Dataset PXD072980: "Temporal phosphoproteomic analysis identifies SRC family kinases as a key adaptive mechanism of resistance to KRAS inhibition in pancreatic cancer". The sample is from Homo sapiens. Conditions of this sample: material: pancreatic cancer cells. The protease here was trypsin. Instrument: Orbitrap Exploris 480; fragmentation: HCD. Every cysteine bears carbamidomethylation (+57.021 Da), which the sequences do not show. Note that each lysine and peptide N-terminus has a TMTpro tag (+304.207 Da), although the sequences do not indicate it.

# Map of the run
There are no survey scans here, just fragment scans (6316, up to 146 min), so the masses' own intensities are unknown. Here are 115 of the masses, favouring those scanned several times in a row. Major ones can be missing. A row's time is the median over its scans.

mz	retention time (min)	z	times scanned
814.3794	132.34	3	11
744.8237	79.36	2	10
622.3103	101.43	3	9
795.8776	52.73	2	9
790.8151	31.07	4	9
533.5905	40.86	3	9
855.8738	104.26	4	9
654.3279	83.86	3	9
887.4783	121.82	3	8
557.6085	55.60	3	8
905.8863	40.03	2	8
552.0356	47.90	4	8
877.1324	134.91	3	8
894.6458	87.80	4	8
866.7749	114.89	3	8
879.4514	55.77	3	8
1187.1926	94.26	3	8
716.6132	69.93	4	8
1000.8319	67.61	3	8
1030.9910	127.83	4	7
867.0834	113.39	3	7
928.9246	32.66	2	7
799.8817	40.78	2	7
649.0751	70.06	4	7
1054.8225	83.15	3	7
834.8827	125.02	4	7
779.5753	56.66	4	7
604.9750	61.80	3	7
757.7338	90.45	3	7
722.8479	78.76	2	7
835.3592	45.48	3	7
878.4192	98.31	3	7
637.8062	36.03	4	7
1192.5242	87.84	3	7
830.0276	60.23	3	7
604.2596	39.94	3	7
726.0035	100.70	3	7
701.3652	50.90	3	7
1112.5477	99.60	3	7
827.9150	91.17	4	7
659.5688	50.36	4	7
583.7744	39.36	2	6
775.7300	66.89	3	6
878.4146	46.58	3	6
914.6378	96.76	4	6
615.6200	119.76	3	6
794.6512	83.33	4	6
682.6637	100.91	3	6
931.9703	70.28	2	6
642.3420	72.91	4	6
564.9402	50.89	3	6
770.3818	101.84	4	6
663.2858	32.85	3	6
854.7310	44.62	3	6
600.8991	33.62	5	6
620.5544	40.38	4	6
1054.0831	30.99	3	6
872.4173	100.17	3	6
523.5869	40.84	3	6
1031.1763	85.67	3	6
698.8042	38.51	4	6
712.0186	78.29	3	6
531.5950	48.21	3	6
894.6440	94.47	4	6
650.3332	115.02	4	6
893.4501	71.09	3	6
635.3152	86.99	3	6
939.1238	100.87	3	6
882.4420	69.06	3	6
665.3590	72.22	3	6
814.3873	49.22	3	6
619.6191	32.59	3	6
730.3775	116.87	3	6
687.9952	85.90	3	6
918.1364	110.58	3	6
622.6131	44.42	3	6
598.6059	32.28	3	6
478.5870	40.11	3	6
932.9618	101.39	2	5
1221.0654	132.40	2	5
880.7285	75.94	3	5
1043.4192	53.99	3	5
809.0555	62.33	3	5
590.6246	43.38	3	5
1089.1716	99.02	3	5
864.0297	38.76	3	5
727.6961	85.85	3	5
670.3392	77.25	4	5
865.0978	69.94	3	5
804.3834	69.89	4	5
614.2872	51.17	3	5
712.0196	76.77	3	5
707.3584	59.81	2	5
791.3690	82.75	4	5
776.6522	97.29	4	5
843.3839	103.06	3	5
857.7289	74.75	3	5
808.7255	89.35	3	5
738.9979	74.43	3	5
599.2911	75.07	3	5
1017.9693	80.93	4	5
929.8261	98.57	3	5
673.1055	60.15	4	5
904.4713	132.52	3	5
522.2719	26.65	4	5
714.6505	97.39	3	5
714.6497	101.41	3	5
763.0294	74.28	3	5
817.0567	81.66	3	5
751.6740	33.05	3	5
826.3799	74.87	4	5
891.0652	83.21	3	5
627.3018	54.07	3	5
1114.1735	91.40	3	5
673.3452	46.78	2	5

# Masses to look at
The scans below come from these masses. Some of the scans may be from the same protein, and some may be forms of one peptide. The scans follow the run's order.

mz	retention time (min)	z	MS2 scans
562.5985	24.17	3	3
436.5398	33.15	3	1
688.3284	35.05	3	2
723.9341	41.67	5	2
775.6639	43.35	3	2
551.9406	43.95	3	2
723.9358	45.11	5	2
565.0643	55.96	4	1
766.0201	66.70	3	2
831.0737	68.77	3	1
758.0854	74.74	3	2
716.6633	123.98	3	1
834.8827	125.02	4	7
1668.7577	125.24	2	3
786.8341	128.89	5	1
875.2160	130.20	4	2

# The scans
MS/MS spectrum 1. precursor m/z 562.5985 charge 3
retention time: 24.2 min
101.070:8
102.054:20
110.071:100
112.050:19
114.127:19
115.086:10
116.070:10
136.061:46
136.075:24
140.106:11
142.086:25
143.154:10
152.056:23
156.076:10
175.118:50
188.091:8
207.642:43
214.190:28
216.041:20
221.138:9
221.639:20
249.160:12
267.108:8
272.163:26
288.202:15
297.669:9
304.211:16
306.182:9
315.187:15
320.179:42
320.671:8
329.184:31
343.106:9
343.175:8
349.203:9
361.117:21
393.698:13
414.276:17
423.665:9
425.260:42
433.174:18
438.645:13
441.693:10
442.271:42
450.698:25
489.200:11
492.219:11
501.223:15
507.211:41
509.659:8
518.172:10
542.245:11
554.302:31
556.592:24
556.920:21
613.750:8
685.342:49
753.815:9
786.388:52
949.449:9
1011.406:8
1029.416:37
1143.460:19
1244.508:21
Peptide: HTNY[Phospho]TMEHIR (confidence 0.99)
Source protein: Alpha-actinin-4 (ACTN4, O43707) (or a close relative)
Annotated peaks: 102.05: E immonium, 110.07: H immonium, 136.08: Y immonium, 175.12: y1, 216.04: Y(ph) immonium, 221.64: b1^2+, 267.11: internal-EH, 272.16: b2^2+, 288.20: y2, 320.18: b3-H2O^2+, 320.67: b3-NH3^2+, 329.18: b3^2+, 343.18: y5^2+, 393.70: y6^2+, 414.28: a1, 425.26: y3, 441.69: b4-H2O^2+, 442.27: b1, 450.70: b4^2+, 492.22: b5-H2O^2+, 501.22: b5^2+, 554.30: y4, 556.59: p-H2O^3+, 556.92: p-NH3^3+, 613.75: y9-H2O^2+, 685.34: y5, 786.39: y6, 1011.41: y7-H2O, 1029.42: y7, 1143.46: y8, 1244.51: y9

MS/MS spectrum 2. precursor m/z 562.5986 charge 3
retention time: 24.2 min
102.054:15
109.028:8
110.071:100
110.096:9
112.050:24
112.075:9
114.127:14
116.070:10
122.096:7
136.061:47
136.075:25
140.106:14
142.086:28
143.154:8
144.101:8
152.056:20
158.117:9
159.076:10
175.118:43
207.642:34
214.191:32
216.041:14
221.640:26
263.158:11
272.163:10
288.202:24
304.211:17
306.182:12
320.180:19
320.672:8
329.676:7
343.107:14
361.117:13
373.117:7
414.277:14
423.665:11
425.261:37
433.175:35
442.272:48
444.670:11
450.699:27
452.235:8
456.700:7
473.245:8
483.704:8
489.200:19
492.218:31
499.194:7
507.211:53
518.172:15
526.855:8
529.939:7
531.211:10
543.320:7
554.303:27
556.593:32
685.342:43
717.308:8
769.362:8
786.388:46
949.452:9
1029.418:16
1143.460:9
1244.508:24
Same precursor as scan 1 and at about the same time. Shared peaks include scan 1's y2, y3, y4, y5, y6, y7, y8 and y9.
Peptide: HTNY[Phospho]TMEHIR (confidence 0.98)
Source protein: Alpha-actinin-4 (ACTN4, O43707) (or a close relative)
Annotated peaks: 102.05: E immonium, 110.07: H immonium, 136.08: Y immonium, 175.12: y1, 216.04: Y(ph) immonium, 221.64: b1^2+, 263.16: b2-H2O^2+, 272.16: b2^2+, 288.20: y2, 320.18: b3-H2O^2+, 320.67: b3-NH3^2+, 414.28: a1, 425.26: y3, 442.27: b1, 450.70: b4^2+, 492.22: b5-H2O^2+, 499.19: internal-TMEH, 529.94: p-H3PO4^3+, 543.32: b2, 554.30: y4, 556.59: p-H2O^3+, 685.34: y5, 769.36: y6-NH3, 786.39: y6, 1029.42: y7, 1143.46: y8, 1244.51: y9

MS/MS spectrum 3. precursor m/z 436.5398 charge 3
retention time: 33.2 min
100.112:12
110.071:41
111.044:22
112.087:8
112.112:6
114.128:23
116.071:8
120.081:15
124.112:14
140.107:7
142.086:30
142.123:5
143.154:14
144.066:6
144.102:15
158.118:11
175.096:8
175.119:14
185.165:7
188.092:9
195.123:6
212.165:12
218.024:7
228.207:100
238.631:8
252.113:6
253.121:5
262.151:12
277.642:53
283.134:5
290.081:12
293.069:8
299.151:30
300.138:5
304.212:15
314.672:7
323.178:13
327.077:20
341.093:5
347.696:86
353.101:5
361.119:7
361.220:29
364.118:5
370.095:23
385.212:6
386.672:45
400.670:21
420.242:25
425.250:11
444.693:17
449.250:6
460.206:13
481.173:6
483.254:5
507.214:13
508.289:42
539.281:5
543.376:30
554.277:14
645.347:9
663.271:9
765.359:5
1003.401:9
Peptide: DY[Phospho]HFVSR (confidence 0.99)
Source protein: Protein PALS1 (PALS1, Q8N3R9)
Annotated peaks: 110.07: H immonium, 112.09: R-NH3 immonium, 120.08: F immonium, 175.12: y1, 262.15: y2, 323.18: y5^2+, 361.22: y3, 400.67: b3^2+, 420.24: b1, 444.69: y6^2+, 508.29: y4, 645.35: y5, 663.27: b2

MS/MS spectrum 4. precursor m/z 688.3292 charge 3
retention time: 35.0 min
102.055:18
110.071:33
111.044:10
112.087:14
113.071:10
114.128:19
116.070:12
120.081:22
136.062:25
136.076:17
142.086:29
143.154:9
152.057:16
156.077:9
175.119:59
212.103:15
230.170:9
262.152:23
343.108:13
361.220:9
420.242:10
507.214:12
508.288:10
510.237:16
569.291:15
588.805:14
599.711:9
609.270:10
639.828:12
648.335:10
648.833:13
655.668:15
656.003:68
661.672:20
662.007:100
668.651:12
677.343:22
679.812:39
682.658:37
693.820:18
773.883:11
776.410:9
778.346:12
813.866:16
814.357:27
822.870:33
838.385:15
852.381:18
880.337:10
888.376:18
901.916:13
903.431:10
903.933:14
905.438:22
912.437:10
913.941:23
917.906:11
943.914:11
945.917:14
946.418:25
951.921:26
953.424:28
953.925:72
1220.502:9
Compared with scan 3, the neutral mass is about 755.37 Da heavier. Recurring here: scan 3's b1, y1, y2, y3 and y4. Moved by the same mass, divided by the ion's charge: scan 3's b3^2+ to 778.35 (b10^2+ here).
Peptide: DQEVAGRDY[Phospho]HFVSR (confidence 0.99)
Source protein: Protein PALS1 (PALS1, Q8N3R9)
Annotated peaks: 102.06: E immonium, 110.07: H immonium, 112.09: R-NH3 immonium, 120.08: F immonium, 136.08: Y immonium, 175.12: y1, 262.15: y2, 361.22: y3, 420.24: b1, 508.29: y4, 655.67: p-H3PO4^3+, 677.34: b3, 682.66: p-NH3^3+, 693.82: y11^2+, 776.41: b4, 778.35: b10^2+, 888.38: y6

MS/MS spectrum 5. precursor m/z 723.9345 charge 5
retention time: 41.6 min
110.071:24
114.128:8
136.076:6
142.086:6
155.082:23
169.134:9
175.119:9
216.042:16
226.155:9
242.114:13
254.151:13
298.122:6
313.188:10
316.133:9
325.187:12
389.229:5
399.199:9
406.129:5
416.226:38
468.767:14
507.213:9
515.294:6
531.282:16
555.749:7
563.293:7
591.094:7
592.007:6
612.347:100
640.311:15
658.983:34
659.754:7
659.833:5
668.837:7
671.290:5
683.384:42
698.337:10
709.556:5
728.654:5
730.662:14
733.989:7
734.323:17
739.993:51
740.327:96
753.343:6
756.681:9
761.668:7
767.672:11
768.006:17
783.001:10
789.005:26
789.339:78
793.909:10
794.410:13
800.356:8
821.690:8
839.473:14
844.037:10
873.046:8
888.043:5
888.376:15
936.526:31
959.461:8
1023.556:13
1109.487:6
Peptide: GGHHRPDSSTLHTDDGY[Phospho]MPM[Oxidation]SPGVAPVPSGR (confidence 0.55); or GGHHRPDSSTLHTDDGY[Phospho]M[Oxidation]PMSPGVAPVPSGR (confidence 0.40)
Source protein: Insulin receptor substrate 1 (IRS1, P35568)
Annotated peaks (first sequence): 110.07: H immonium, 136.08: Y immonium, 155.08: internal-PG, 175.12: y1, 216.04: Y(ph) immonium, 242.11: internal-SPG, 254.15: internal-PGV, 325.19: internal-PGVA, 399.20: y4-NH3, 416.23: y4, 468.77: y10^2+, 515.29: y5, 531.28: b7^2+, 563.29: b13^3+, 612.35: y6, 658.98: b16^3+, 659.83: b10-H2O^2+, 668.84: b10^2+, 683.38: y7, 739.99: b17^3+, 740.33: b17^3+ isotope, 793.91: b12^2+, 794.41: b12^2+ isotope, 839.47: y9, 936.53: y10, 959.46: b15^2+, 1023.56: y11, 1109.49: b17^2+

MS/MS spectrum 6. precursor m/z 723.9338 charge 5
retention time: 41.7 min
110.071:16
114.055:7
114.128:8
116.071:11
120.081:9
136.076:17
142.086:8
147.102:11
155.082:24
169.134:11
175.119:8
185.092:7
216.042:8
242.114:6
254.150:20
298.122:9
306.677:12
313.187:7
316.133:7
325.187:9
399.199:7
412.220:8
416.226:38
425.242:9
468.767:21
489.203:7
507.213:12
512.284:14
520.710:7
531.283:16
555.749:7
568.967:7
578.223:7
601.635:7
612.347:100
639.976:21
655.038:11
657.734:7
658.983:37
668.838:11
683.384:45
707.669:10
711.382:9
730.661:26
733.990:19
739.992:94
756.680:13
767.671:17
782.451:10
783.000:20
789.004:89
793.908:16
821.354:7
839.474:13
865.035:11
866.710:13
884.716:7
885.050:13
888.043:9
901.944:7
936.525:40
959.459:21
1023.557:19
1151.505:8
Peptide: GGHHRPDSSTLHTDDGY[Phospho]M[Oxidation]PMSPGVAPVPSGR (confidence 0.50); or GGHHRPDSSTLHTDDGY[Phospho]MPM[Oxidation]SPGVAPVPSGR (confidence 0.45)
Source protein: Insulin receptor substrate 1 (IRS1, P35568)
Annotated peaks (first sequence): 110.07: H immonium, 136.08: Y immonium, 155.08: internal-PG, 175.12: y1, 185.09: internal-SP, 216.04: Y(ph) immonium, 242.11: internal-SPG, 254.15: internal-PGV, 298.12: internal-PMS-H2O, 306.68: y6^2+, 316.13: internal-PMS, 325.19: internal-PGVA, 399.20: y4-NH3, 416.23: y4, 425.24: b5^2+, 468.77: y10^2+, 512.28: y11^2+, 531.28: b7^2+, 601.64: b14^3+, 612.35: y6, 639.98: b15^3+, 658.98: b16^3+, 668.84: b10^2+, 683.38: y7, 739.99: b17^3+, 782.45: y8, 789.00: b18^3+, 793.91: b12^2+, 839.47: y9, 865.04: b20^3+, 901.94: b14^2+, 936.53: y10, 959.46: b15^2+, 1023.56: y11

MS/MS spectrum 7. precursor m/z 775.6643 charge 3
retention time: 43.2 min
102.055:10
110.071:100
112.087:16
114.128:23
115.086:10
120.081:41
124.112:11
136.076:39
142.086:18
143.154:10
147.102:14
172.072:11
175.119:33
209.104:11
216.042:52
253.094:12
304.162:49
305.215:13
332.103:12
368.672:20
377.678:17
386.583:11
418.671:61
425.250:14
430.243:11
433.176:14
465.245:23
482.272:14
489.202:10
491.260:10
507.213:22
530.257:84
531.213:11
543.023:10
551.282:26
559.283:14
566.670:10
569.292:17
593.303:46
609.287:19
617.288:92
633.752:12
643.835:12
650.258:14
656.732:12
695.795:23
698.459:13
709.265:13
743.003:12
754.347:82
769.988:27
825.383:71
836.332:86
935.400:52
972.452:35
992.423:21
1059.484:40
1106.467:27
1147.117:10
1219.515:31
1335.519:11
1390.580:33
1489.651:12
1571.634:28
Peptide: CQY[Phospho]VGNCSFAHSPEER (confidence 0.99)
Source protein: Zinc finger CCCH domain-containing protein 7A (ZC3H7A, Q8IWR0) (or a close relative)
Annotated peaks: 102.06: E immonium, 110.07: H immonium, 112.09: R-NH3 immonium, 120.08: F immonium, 136.08: Y immonium, 172.07: internal-GN, 175.12: y1, 209.10: internal-AH, 216.04: Y(ph) immonium, 304.16: y2, 305.22: intact tag, 332.10: internal-GNC, 368.67: y6-H2O^2+, 377.68: y6^2+, 465.25: b1, 530.26: y4, 593.30: b2, 617.29: y5, 695.80: y12^2+, 743.00: p-H3PO4^3+, 754.35: y6, 769.99: p-NH3^3+, 825.38: y7, 836.33: b3, 935.40: b4, 972.45: y8, 992.42: b5, 1059.48: y9, 1106.47: b6, 1219.52: y10, 1335.52: b8-H2O, 1390.58: y12, 1489.65: y13, 1571.63: b10

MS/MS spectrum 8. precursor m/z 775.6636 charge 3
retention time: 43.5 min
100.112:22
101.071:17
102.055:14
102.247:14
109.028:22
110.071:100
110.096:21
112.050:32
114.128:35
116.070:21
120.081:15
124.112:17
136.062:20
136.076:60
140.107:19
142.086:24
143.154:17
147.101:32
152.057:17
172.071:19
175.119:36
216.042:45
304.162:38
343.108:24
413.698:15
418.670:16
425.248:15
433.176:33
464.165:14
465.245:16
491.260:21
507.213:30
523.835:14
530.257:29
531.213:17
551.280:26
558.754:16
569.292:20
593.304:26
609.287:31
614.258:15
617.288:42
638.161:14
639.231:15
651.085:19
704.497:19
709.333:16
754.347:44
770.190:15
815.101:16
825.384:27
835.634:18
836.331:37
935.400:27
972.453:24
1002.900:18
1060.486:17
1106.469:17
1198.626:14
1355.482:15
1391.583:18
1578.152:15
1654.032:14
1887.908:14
Same precursor as scan 7 and at about the same time. The peaks in common include scan 7's b6, y1, y2, y4, y5, y6, y7 and y8.
Peptide: CQY[Phospho]VGNCSFAHSPEER (confidence 0.99)
Source protein: Zinc finger CCCH domain-containing protein 7A (ZC3H7A, Q8IWR0) (or a close relative)
Annotated peaks: 101.07: Q immonium, 102.06: E immonium, 110.07: H immonium, 120.08: F immonium, 136.08: Y immonium, 175.12: y1, 216.04: Y(ph) immonium, 304.16: y2, 465.25: b1, 530.26: y4, 593.30: b2, 617.29: y5, 754.35: y6, 825.38: y7, 836.33: b3, 935.40: b4, 972.45: y8, 1002.90: b14-NH3^2+, 1106.47: b6

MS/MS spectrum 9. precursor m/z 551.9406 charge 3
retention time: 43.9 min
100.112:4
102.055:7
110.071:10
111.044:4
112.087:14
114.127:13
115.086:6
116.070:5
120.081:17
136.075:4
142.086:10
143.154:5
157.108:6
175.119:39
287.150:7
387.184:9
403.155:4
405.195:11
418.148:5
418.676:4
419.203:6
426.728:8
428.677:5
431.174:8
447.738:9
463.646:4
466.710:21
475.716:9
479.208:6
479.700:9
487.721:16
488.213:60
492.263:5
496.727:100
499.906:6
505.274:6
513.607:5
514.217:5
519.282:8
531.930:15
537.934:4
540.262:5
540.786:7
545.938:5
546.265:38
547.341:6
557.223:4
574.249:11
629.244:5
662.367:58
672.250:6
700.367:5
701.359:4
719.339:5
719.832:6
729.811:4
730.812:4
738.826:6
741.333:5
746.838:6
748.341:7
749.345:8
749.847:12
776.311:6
Peptide: LEDFRDY[Phospho]RR (confidence 0.95)
Source protein: Alpha-actinin-4 (ACTN4, O43707) (or a close relative)
Annotated peaks: 102.06: E immonium, 112.09: R-NH3 immonium, 120.08: F immonium, 136.08: Y immonium, 157.11: y1-H2O, 175.12: y1, 419.20: internal-DFR, 487.72: y6-H2O^2+, 488.21: y6-NH3^2+, 496.73: y6^2+, 519.28: p-H3PO4^3+, 540.79: b6^2+, 545.94: p-H2O^3+, 546.27: p-NH3^3+, 547.34: b2, 557.22: y3-NH3, 574.25: y3, 662.37: b3, 672.25: y4-NH3

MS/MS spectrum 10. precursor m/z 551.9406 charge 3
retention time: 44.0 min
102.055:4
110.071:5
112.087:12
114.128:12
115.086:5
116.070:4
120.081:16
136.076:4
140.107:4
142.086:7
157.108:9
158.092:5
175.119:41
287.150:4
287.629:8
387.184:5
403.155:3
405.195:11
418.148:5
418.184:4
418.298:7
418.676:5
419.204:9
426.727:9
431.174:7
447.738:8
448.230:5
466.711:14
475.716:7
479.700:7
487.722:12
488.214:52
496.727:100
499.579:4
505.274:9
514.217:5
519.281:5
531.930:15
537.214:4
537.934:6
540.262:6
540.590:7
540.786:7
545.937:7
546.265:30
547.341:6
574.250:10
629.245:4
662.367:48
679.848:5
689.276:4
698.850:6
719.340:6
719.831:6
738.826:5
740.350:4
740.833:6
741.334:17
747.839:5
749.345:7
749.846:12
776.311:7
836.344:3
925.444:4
Same precursor as scan 9 and at about the same time. Shared peaks include scan 9's b2, b3, b6^2+, y1, y3 and y6^2+.
Peptide: LEDFRDY[Phospho]RR (confidence 0.99)
Source protein: Alpha-actinin-4 (ACTN4, O43707) (or a close relative)
Annotated peaks: 102.06: E immonium, 112.09: R-NH3 immonium, 120.08: F immonium, 136.08: Y immonium, 157.11: y1-H2O, 158.09: y1-NH3, 175.12: y1, 287.63: y3^2+, 418.30: b1, 419.20: internal-DFR, 487.72: y6-H2O^2+, 488.21: y6-NH3^2+, 496.73: y6^2+, 519.28: p-H3PO4^3+, 540.79: b6^2+, 545.94: p-H2O^3+, 546.27: p-NH3^3+, 547.34: b2, 574.25: y3, 662.37: b3, 689.28: y4, 740.35: b8^2+

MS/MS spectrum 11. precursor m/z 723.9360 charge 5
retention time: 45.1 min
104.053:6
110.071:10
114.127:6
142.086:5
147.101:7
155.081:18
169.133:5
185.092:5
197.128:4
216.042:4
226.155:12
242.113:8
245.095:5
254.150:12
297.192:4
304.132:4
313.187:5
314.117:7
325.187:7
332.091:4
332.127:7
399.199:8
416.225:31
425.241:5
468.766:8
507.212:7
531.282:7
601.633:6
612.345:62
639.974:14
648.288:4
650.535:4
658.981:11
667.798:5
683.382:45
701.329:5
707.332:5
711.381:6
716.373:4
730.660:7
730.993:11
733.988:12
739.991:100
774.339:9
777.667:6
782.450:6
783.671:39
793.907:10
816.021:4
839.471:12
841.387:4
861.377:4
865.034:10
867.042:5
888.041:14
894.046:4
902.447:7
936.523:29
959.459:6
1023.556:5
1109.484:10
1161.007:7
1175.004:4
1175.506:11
Peptide: GGHHRPDSSTLHTDDGY[Phospho]MPM[Oxidation]SPGVAPVPSGR (confidence 0.85); or GGHHRPDSSTLHTDDGY[Phospho]M[Oxidation]PMSPGVAPVPSGR (confidence 0.10)
Source protein: Insulin receptor substrate 1 (IRS1, P35568)
Annotated peaks (first sequence): 104.05: M immonium, 110.07: H immonium, 155.08: internal-PG, 169.13: internal-PV-CO, 185.09: internal-SP, 197.13: internal-PV, 216.04: Y(ph) immonium, 242.11: internal-SPG, 245.10: internal-PM[Oxidation], 254.15: internal-PGV, 314.12: internal-PM[Oxidation]S-H2O, 325.19: internal-PGVA, 332.13: internal-PM[Oxidation]S, 399.20: y4-NH3, 416.23: y4, 425.24: b5^2+, 468.77: y10^2+, 531.28: b7^2+, 601.63: b14^3+, 612.35: y6, 639.97: b15^3+, 658.98: b16^3+, 683.38: y7, 716.37: b11-H2O^2+, 739.99: b17^3+, 782.45: y8, 783.67: b18^3+, 793.91: b12^2+, 816.02: b19^3+, 839.47: y9, 865.03: b20^3+, 894.05: b21^3+, 936.52: y10, 959.46: b15^2+, 1023.56: y11, 1109.48: b17^2+, 1175.00: b18^2+, 1175.51: b18^2+ isotope

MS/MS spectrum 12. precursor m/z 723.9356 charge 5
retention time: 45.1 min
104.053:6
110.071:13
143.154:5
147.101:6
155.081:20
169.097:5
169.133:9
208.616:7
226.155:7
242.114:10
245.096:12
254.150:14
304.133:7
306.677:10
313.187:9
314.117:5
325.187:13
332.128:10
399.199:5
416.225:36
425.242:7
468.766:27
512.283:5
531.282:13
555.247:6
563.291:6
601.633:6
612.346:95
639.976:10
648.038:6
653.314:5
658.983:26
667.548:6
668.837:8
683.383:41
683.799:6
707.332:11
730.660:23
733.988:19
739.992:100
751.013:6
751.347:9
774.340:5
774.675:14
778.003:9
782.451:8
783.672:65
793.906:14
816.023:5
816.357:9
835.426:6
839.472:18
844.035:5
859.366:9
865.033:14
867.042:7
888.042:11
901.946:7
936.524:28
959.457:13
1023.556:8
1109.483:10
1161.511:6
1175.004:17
The same precursor as scan 11 and at about the same time. The peaks in common include scan 11's y4, y6, y7, y8, y9, y10, y10^2+ and y11.
Peptide: GGHHRPDSSTLHTDDGY[Phospho]MPM[Oxidation]SPGVAPVPSGR (confidence 0.90); or GGHHRPDSSTLHTDDGY[Phospho]M[Oxidation]PMSPGVAPVPSGR (confidence 0.10)
Source protein: Insulin receptor substrate 1 (IRS1, P35568)
Annotated peaks (first sequence): 104.05: M immonium, 110.07: H immonium, 155.08: internal-PG, 169.10: internal-AP, 208.62: y4^2+, 242.11: internal-SPG, 245.10: internal-PM[Oxidation], 254.15: internal-PGV, 306.68: y6^2+, 314.12: internal-PM[Oxidation]S-H2O, 325.19: internal-PGVA, 332.13: internal-PM[Oxidation]S, 399.20: y4-NH3, 416.23: y4, 425.24: b5^2+, 468.77: y10^2+, 512.28: y11^2+, 531.28: b7^2+, 563.29: b13^3+, 601.63: b14^3+, 612.35: y6, 639.98: b15^3+, 658.98: b16^3+, 668.84: b10^2+, 683.38: y7, 739.99: b17^3+, 782.45: y8, 783.67: b18^3+, 793.91: b12^2+, 816.02: b19^3+, 816.36: b19^3+ isotope, 835.43: b13-H2O^2+, 839.47: y9, 865.03: b20^3+, 901.95: b14^2+, 936.52: y10, 959.46: b15^2+, 1023.56: y11, 1109.48: b17^2+, 1175.00: b18^2+

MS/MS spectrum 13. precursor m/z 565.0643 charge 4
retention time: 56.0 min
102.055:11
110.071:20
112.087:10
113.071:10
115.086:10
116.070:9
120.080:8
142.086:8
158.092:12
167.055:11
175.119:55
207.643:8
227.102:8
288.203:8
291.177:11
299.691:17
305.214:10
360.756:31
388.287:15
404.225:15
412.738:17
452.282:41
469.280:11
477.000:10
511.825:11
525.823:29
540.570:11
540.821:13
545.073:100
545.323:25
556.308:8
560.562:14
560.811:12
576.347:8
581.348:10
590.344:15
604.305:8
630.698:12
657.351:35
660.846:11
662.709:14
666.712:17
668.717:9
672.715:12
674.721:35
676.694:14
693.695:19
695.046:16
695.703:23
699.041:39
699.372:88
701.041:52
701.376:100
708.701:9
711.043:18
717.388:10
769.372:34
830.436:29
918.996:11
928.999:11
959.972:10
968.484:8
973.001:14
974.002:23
Peptide: HRPELIEY[Phospho]DKLR (confidence 0.99)
Source protein: Alpha-actinin-4 (ACTN4, O43707)
Annotated peaks: 102.06: E immonium, 110.07: H immonium, 112.09: R-NH3 immonium, 158.09: y1-NH3, 175.12: y1, 288.20: y2, 291.18: b2-NH3^2+, 299.69: b2^2+, 305.21: intact tag, 360.76: y3^2+, 404.23: b4-NH3^2+, 412.74: b4^2+, 469.28: b5^2+, 525.82: b6^2+, 540.57: p-H3PO4^4+, 540.82: p-H3PO4^4+ isotope, 560.56: p-H2O^4+, 560.81: p-NH3^4+, 581.35: b2-NH3, 590.34: b7^2+, 604.31: y6^2+, 657.35: b10^3+, 660.85: y7^2+, 695.05: b11^3+, 717.39: y8^2+, 769.37: b9^2+, 830.44: y10^2+

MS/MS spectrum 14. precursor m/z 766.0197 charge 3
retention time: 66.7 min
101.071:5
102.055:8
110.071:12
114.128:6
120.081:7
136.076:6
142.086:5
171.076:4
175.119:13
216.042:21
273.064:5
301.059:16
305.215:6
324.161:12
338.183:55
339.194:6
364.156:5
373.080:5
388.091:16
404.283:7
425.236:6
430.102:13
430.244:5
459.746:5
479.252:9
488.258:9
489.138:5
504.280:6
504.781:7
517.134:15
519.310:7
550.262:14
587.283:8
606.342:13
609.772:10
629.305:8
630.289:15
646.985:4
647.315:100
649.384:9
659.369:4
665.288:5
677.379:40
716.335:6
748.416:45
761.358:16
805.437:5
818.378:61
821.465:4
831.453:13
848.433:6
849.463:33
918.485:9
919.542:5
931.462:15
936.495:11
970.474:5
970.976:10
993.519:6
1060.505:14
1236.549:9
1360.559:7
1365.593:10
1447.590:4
Peptide: VDSAATSGY[Phospho]EIGNPPDYR (confidence 0.99)
Source protein: Low molecular weight phosphotyrosine protein phosphatase (ACP1, P24666)
Annotated peaks: 102.06: E immonium, 136.08: Y immonium, 175.12: y1, 216.04: Y(ph) immonium, 273.06: internal-GY[Phospho]-CO, 301.06: internal-GY[Phospho], 305.22: intact tag, 324.16: y5^2+, 338.18: y2, 373.08: internal-Y[Phospho]E, 388.09: internal-SGY[Phospho], 404.28: b1, 430.10: internal-GY[Phospho]E, 489.14: internal-TSGY[Phospho], 517.13: internal-SGY[Phospho]E, 519.31: b2, 550.26: y4, 606.34: b3, 629.31: y5-H2O, 630.29: y5-NH3, 647.32: y5, 649.38: a4, 659.37: b4-H2O, 677.38: b4, 748.42: b5, 761.36: y6, 818.38: y7, 821.47: a6, 831.45: b6-H2O, 849.46: b6, 918.49: b7-H2O, 931.46: y8, 936.50: b7, 993.52: b8, 1060.51: y9, 1236.55: b9, 1360.56: y11, 1365.59: b10, 1447.59: y12

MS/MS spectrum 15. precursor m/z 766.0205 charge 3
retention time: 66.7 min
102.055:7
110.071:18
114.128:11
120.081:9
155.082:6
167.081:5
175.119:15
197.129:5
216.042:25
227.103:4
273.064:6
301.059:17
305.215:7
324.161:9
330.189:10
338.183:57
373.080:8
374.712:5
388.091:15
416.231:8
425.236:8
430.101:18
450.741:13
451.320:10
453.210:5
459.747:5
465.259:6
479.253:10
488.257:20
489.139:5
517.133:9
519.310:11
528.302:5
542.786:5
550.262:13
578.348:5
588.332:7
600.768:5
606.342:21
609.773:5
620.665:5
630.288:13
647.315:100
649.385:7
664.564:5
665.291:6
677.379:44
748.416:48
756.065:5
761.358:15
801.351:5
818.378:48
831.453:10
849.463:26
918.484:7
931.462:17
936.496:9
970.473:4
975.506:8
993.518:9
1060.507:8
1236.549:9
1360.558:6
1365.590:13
Same precursor as scan 14 and at about the same time. Shared peaks include scan 14's y4, y5, y5^2+, y6, y7, y8, y9 and y11.
Peptide: VDSAATSGY[Phospho]EIGNPPDYR (confidence 0.99)
Source protein: Low molecular weight phosphotyrosine protein phosphatase (ACP1, P24666)
Annotated peaks: 102.06: E immonium, 175.12: y1, 216.04: Y(ph) immonium, 273.06: internal-GY[Phospho]-CO, 301.06: internal-GY[Phospho], 305.22: intact tag, 324.16: y5^2+, 338.18: y2, 373.08: internal-Y[Phospho]E, 388.09: internal-SGY[Phospho], 430.10: internal-GY[Phospho]E, 453.21: y3, 489.14: internal-TSGY[Phospho], 517.13: internal-SGY[Phospho]E, 519.31: b2, 550.26: y4, 578.35: a3, 588.33: b3-H2O, 606.34: b3, 630.29: y5-NH3, 647.32: y5, 649.39: a4, 677.38: b4, 748.42: b5, 761.36: y6, 801.35: y7-NH3, 818.38: y7, 831.45: b6-H2O, 849.46: b6, 918.48: b7-H2O, 931.46: y8, 936.50: b7, 975.51: b8-H2O, 993.52: b8, 1060.51: y9, 1236.55: b9, 1360.56: y11, 1365.59: b10

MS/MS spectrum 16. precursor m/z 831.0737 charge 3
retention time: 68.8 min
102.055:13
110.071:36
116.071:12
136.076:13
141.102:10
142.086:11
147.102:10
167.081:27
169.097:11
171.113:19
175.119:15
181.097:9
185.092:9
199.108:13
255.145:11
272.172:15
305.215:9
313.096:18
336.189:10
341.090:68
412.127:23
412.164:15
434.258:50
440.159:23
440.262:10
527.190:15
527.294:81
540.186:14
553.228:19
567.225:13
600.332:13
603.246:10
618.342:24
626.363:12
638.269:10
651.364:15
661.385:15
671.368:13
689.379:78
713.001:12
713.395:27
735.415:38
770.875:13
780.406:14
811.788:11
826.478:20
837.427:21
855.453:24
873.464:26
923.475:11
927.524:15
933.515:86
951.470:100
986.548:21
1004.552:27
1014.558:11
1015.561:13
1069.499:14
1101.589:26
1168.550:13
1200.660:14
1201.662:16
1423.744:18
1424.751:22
Peptide: TSASEGNPY[Phospho]VSSTLSVPASPR (confidence 0.99)
Source protein: Pleckstrin homology-like domain family B member 2 (PHLDB2, Q86SQ0)
Annotated peaks: 102.06: E immonium, 136.08: Y immonium, 175.12: y1, 255.15: y2-NH3, 272.17: y2, 305.22: intact tag, 440.16: internal-PY[Phospho]V, 527.19: internal-PY[Phospho]VS, 527.29: y5, 626.36: y6, 651.36: b4, 713.40: y7, 770.88: y14^2+, 780.41: b5, 826.48: y8, 837.43: b6, 923.48: a7, 927.52: y9, 951.47: b7, 1014.56: y10, 1015.56: y10 isotope, 1101.59: y11, 1200.66: y12, 1201.66: y12 isotope

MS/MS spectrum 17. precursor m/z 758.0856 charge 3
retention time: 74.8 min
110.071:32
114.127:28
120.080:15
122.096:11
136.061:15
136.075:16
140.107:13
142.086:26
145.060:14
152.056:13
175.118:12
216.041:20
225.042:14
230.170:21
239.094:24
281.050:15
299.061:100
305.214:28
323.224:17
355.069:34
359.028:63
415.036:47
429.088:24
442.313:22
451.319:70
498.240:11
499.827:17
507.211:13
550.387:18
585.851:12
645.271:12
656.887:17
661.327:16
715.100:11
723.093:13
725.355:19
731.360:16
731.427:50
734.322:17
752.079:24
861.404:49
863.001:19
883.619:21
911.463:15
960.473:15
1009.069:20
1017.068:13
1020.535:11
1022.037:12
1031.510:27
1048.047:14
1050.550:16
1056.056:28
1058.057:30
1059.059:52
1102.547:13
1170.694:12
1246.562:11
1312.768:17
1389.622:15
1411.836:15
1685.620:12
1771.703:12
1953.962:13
Peptide: Y[Phospho]LAEVAAGDDKK (confidence 0.99)
Source protein: 14-3-3 protein zeta/delta (YWHAZ, P63104)
Annotated peaks: 136.08: Y immonium, 216.04: Y(ph) immonium, 305.21: intact tag, 442.31: y2^2+, 451.32: y1, 499.83: y3^2+, 585.85: y5^2+, 656.89: y7^2+, 661.33: b2, 752.08: p-H2O^3+, 861.40: b4, 863.00: y11^2+, 883.62: y2, 911.46: b11^2+, 960.47: b5, 1031.51: b6, 1102.55: b7, 1170.69: y5, 1312.77: y7, 1389.62: b10, 1411.84: y8

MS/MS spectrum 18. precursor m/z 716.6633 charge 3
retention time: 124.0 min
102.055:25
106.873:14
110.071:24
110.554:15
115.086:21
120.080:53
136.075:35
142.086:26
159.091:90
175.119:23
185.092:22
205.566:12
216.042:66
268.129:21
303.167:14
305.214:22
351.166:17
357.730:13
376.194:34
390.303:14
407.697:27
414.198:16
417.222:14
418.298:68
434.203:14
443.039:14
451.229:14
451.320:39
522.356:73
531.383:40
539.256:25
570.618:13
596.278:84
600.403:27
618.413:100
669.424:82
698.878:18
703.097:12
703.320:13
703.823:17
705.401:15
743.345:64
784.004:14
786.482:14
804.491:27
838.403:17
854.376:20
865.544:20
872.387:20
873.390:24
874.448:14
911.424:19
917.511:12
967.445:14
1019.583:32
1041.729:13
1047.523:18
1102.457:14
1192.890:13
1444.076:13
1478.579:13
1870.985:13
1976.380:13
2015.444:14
Peptide: LISWY[Phospho]DNEFGYSNR (confidence 0.99)
Source protein: Glyceraldehyde-3-phosphate dehydrogenase (GAPDH, P04406)
Annotated peaks: 102.06: E immonium, 120.08: F immonium, 136.08: Y immonium, 159.09: W immonium, 175.12: y1, 216.04: Y(ph) immonium, 305.21: intact tag, 376.19: y3, 390.30: a1, 418.30: b1, 531.38: b2, 539.26: y4, 596.28: y5, 600.40: b3-H2O, 618.41: b3, 743.35: y6, 786.48: b4-H2O, 804.49: b4, 854.38: y7-H2O, 872.39: y7, 1047.52: b5

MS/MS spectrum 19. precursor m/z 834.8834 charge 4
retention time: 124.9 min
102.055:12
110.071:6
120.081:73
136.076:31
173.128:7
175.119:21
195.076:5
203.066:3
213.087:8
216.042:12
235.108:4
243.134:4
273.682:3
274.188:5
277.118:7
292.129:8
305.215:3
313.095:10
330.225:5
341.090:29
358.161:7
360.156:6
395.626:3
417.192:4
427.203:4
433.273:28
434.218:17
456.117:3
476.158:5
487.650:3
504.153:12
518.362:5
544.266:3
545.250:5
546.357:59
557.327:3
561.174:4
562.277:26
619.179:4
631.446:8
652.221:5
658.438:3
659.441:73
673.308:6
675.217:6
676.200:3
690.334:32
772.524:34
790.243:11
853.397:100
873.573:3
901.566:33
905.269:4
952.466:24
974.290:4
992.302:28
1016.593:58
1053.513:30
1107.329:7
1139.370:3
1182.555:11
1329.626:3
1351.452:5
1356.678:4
Peptide: QLIIEDPY[Phospho]YGNDSDFETVYQQCVR (confidence 0.75); or QLIIEDPYY[Phospho]GNDSDFETVYQQCVR (confidence 0.20)
Source protein: Low molecular weight phosphotyrosine protein phosphatase (ACP1, P24666)
Annotated peaks (first sequence): 102.06: E immonium, 120.08: F immonium, 136.08: Y immonium, 175.12: y1, 203.07: internal-DS, 213.09: internal-DP, 216.04: Y(ph) immonium, 243.13: internal-IE, 274.19: y2, 277.12: internal-FE, 292.13: internal-YQ, 305.22: intact tag, 313.10: internal-PY[Phospho]-CO, 341.09: internal-PY[Phospho], 358.16: internal-IED, 417.19: y3-NH3, 427.20: y6^2+, 433.27: b1, 434.22: y3, 456.12: internal-DPY[Phospho], 504.15: internal-PY[Phospho]Y, 518.36: a2, 544.27: y4-H2O, 545.25: y4-NH3, 546.36: b2, 561.17: internal-PY[Phospho]YG, 562.28: y4, 619.18: internal-DPY[Phospho]Y, 631.45: a3, 659.44: b3, 673.31: y5-NH3, 675.22: internal-PY[Phospho]YGN, 690.33: y5, 772.52: b4, 790.24: internal-PY[Phospho]YGND, 853.40: y6, 873.57: a5, 901.57: b5, 952.47: y7, 1016.59: b6, 1053.51: y8, 1182.56: y9, 1329.63: y10, 1356.68: b8

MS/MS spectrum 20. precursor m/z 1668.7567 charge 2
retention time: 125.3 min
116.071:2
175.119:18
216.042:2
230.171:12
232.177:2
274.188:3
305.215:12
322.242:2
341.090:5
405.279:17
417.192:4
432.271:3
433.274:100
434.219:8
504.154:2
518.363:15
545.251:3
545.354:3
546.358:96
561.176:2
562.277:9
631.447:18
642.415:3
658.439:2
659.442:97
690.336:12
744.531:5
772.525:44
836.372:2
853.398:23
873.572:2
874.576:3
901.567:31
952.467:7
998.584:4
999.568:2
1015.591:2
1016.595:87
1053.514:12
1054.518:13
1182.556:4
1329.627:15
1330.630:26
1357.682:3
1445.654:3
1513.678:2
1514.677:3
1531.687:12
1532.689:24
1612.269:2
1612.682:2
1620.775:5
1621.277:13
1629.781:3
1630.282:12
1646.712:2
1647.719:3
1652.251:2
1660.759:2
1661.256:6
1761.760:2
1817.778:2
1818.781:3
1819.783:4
Peptide: QLIIEDPY[Phospho]YGNDSDFETVYQQCVR (confidence 0.60); or QLIIEDPYY[Phospho]GNDSDFETVYQQCVR (confidence 0.35)
Source protein: Low molecular weight phosphotyrosine protein phosphatase (ACP1, P24666)
Annotated peaks (first sequence): 175.12: y1, 216.04: Y(ph) immonium, 274.19: y2, 305.22: intact tag, 341.09: internal-PY[Phospho], 405.28: a1, 417.19: y3-NH3, 433.27: b1, 434.22: y3, 504.15: internal-PY[Phospho]Y, 518.36: a2, 545.25: y4-NH3, 546.36: b2, 561.18: internal-PY[Phospho]YG, 562.28: y4, 631.45: a3, 642.42: b3-NH3, 659.44: b3, 690.34: y5, 744.53: a4, 772.53: b4, 836.37: y6-NH3, 853.40: y6, 873.57: a5, 901.57: b5, 952.47: y7, 998.58: b6-H2O, 999.57: b6-NH3, 1016.60: b6, 1053.51: y8, 1054.52: y8 isotope, 1182.56: y9, 1329.63: y10, 1513.68: y12-H2O, 1514.68: y12-H2O isotope, 1531.69: y12, 1646.71: y13, 1647.72: y13 isotope, 1817.78: y15, 1818.78: y15 isotope, 1819.78: y15 2nd isotope

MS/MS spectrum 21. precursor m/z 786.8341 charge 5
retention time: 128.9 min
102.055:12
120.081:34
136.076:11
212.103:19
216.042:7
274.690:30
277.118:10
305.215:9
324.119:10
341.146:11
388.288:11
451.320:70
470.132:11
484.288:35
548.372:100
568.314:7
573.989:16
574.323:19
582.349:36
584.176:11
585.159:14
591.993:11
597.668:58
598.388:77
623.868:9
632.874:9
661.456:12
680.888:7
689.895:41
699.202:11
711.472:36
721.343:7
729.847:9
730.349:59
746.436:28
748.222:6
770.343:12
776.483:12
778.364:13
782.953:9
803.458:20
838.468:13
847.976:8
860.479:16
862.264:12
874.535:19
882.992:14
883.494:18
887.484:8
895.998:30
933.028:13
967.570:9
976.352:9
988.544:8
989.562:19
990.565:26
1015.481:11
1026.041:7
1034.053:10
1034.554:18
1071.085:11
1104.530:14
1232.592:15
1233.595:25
Peptide: KDDPVTNLNNAFEVAEKY[Phospho]LDIPK (confidence 0.99)
Source protein: Alpha-actinin-4 (ACTN4, O43707)
Annotated peaks: 102.06: E immonium, 120.08: F immonium, 136.08: Y immonium, 216.04: Y(ph) immonium, 274.69: y2^2+, 277.12: internal-FE, 305.22: intact tag, 451.32: y1, 484.29: b3^2+, 548.37: y2, 582.35: b5^2+, 623.87: b6-H2O^2+, 632.87: b6^2+, 661.46: y3, 680.89: b7-H2O^2+, 689.90: b7^2+, 746.44: b8^2+, 776.48: y4, 782.95: y7^2+, 803.46: b9^2+, 838.47: y8-H2O^2+, 860.48: b10^2+, 882.99: y9^2+, 883.49: y9^2+ isotope, 887.48: b11-NH3^2+, 896.00: b11^2+, 967.57: b3, 1034.05: b13^2+, 1034.55: b13^2+ isotope

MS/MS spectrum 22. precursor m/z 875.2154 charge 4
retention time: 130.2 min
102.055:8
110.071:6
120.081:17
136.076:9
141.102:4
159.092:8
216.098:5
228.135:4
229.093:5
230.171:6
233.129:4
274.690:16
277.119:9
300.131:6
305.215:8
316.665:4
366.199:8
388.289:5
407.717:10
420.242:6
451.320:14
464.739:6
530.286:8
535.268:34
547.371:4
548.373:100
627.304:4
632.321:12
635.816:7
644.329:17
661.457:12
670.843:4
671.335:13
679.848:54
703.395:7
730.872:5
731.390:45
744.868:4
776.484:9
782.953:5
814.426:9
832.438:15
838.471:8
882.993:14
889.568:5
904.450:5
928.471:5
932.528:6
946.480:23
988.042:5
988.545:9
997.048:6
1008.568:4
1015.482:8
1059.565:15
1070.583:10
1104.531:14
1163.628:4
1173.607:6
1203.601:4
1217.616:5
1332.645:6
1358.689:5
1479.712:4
Compared with scan 21, the neutral mass is about 432.30 Da lighter. Shared peaks include that scan's y1, y2, y2^2+, y3, y4, y7^2+ and y9^2+. Shifted by that mass: scan 21's b3 to 535.27 (b2 here).
Peptide: DDPVTNLNNAFEVAEKY[Phospho]LDIPK (confidence 0.99)
Source protein: Alpha-actinin-4 (ACTN4, O43707)
Annotated peaks: 102.06: E immonium, 120.08: F immonium, 136.08: Y immonium, 216.10: internal-TN, 228.14: internal-NL, 229.09: internal-NN, 274.69: y2^2+, 277.12: internal-FE, 300.13: internal-NNA, 305.22: intact tag, 420.24: b1, 451.32: y1, 535.27: b2, 548.37: y2, 632.32: b3, 661.46: y3, 703.40: a4, 731.39: b4, 776.48: y4, 782.95: y7^2+, 814.43: b5-H2O, 832.44: b5, 838.47: y8-H2O^2+, 882.99: y9^2+, 889.57: y5, 904.45: internal-KY[Phospho]LD, 928.47: b6-H2O, 932.53: y10^2+, 946.48: b6, 988.04: y11-H2O^2+, 988.55: y11-H2O^2+ isotope, 997.05: y11^2+, 1059.57: b7, 1070.58: y12^2+, 1173.61: b8, 1358.69: b10

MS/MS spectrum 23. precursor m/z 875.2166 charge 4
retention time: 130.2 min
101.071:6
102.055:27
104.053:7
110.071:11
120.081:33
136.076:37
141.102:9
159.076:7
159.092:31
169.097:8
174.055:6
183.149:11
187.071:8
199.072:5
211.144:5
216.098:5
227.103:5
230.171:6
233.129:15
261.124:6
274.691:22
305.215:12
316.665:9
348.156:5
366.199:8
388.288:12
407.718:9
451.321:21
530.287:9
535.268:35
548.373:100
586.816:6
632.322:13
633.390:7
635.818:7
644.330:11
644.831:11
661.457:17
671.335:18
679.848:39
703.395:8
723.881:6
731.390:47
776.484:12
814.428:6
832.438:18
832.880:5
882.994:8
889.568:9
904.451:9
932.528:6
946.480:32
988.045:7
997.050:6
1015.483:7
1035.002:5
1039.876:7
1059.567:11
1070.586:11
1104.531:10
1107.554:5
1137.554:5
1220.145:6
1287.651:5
The same precursor as scan 22 and at about the same time. The peaks in common include that scan's y2^2+, y3, y4, y5, y9^2+, y10^2+, y11^2+ and y12^2+.
Peptide: DDPVTNLNNAFEVAEKY[Phospho]LDIPK (confidence 0.99)
Source protein: Alpha-actinin-4 (ACTN4, O43707)
Annotated peaks: 102.06: E immonium, 120.08: F immonium, 136.08: Y immonium, 183.15: internal-IP-CO, 211.14: internal-IP, 216.10: internal-TN, 274.69: y2^2+, 305.22: intact tag, 348.16: internal-AFE, 451.32: y1, 535.27: b2, 548.37: y2, 632.32: b3, 633.39: internal-AEK, 661.46: y3, 703.40: a4, 731.39: b4, 776.48: y4, 814.43: b5-H2O, 832.44: b5, 882.99: y9^2+, 889.57: y5, 904.45: internal-KY[Phospho]LD, 932.53: y10^2+, 946.48: b6, 988.05: y11-H2O^2+, 997.05: y11^2+, 1059.57: b7, 1070.59: y12^2+, 1220.15: y15^2+, 1287.65: b9

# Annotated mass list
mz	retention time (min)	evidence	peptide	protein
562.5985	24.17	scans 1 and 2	HTNY[Phospho]TMEHIR	ACTN4 (or a close relative)
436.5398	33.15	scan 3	DY[Phospho]HFVSR	PALS1
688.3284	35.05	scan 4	DQEVAGRDY[Phospho]HFVSR	PALS1
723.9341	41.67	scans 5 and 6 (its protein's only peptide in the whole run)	GGHHRPDSSTLHTDDGY[Phospho]MPM[Oxidation]SPGVAPVPSGR (site uncertain)	IRS1 (rests on one peptide)
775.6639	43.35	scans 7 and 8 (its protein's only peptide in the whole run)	CQY[Phospho]VGNCSFAHSPEER	ZC3H7A (or a close relative) (rests on one peptide)
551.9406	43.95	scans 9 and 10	LEDFRDY[Phospho]RR	ACTN4 (or a close relative)
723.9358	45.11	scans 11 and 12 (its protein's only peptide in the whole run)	GGHHRPDSSTLHTDDGY[Phospho]MPM[Oxidation]SPGVAPVPSGR (site uncertain)	IRS1 (rests on one peptide)
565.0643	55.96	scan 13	HRPELIEY[Phospho]DKLR	ACTN4
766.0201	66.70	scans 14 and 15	VDSAATSGY[Phospho]EIGNPPDYR	ACP1
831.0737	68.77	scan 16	TSASEGNPY[Phospho]VSSTLSVPASPR	PHLDB2
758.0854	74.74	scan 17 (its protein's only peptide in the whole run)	Y[Phospho]LAEVAAGDDKK	YWHAZ (rests on one peptide)
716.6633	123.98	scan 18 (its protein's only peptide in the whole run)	LISWY[Phospho]DNEFGYSNR	GAPDH (rests on one peptide)
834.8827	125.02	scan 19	QLIIEDPY[Phospho]YGNDSDFETVYQQCVR (site uncertain)	ACP1
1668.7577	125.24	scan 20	QLIIEDPY[Phospho]YGNDSDFETVYQQCVR (site uncertain)	ACP1
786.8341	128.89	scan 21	KDDPVTNLNNAFEVAEKY[Phospho]LDIPK	ACTN4
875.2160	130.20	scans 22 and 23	DDPVTNLNNAFEVAEKY[Phospho]LDIPK	ACTN4

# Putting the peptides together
- Scans 1, 2, 9, 10, 13, 21, 22 and 23: 5 peptides of Alpha-actinin-4 (ACTN4, O43707). These scans cover residues 205-239, 332-340 and 724-733 of its 911 residues. 2 of the peptides could also come from a close relative.
- Scans 3 and 4: 2 peptides of Protein PALS1 (PALS1, Q8N3R9). These scans cover residues 520-533 of its 675 residues.
- Scans 14, 15, 19 and 20: 2 peptides of Low molecular weight phosphotyrosine protein phosphatase (ACP1, P24666). These scans cover residues 42-59 and 125-148 of its 158 residues.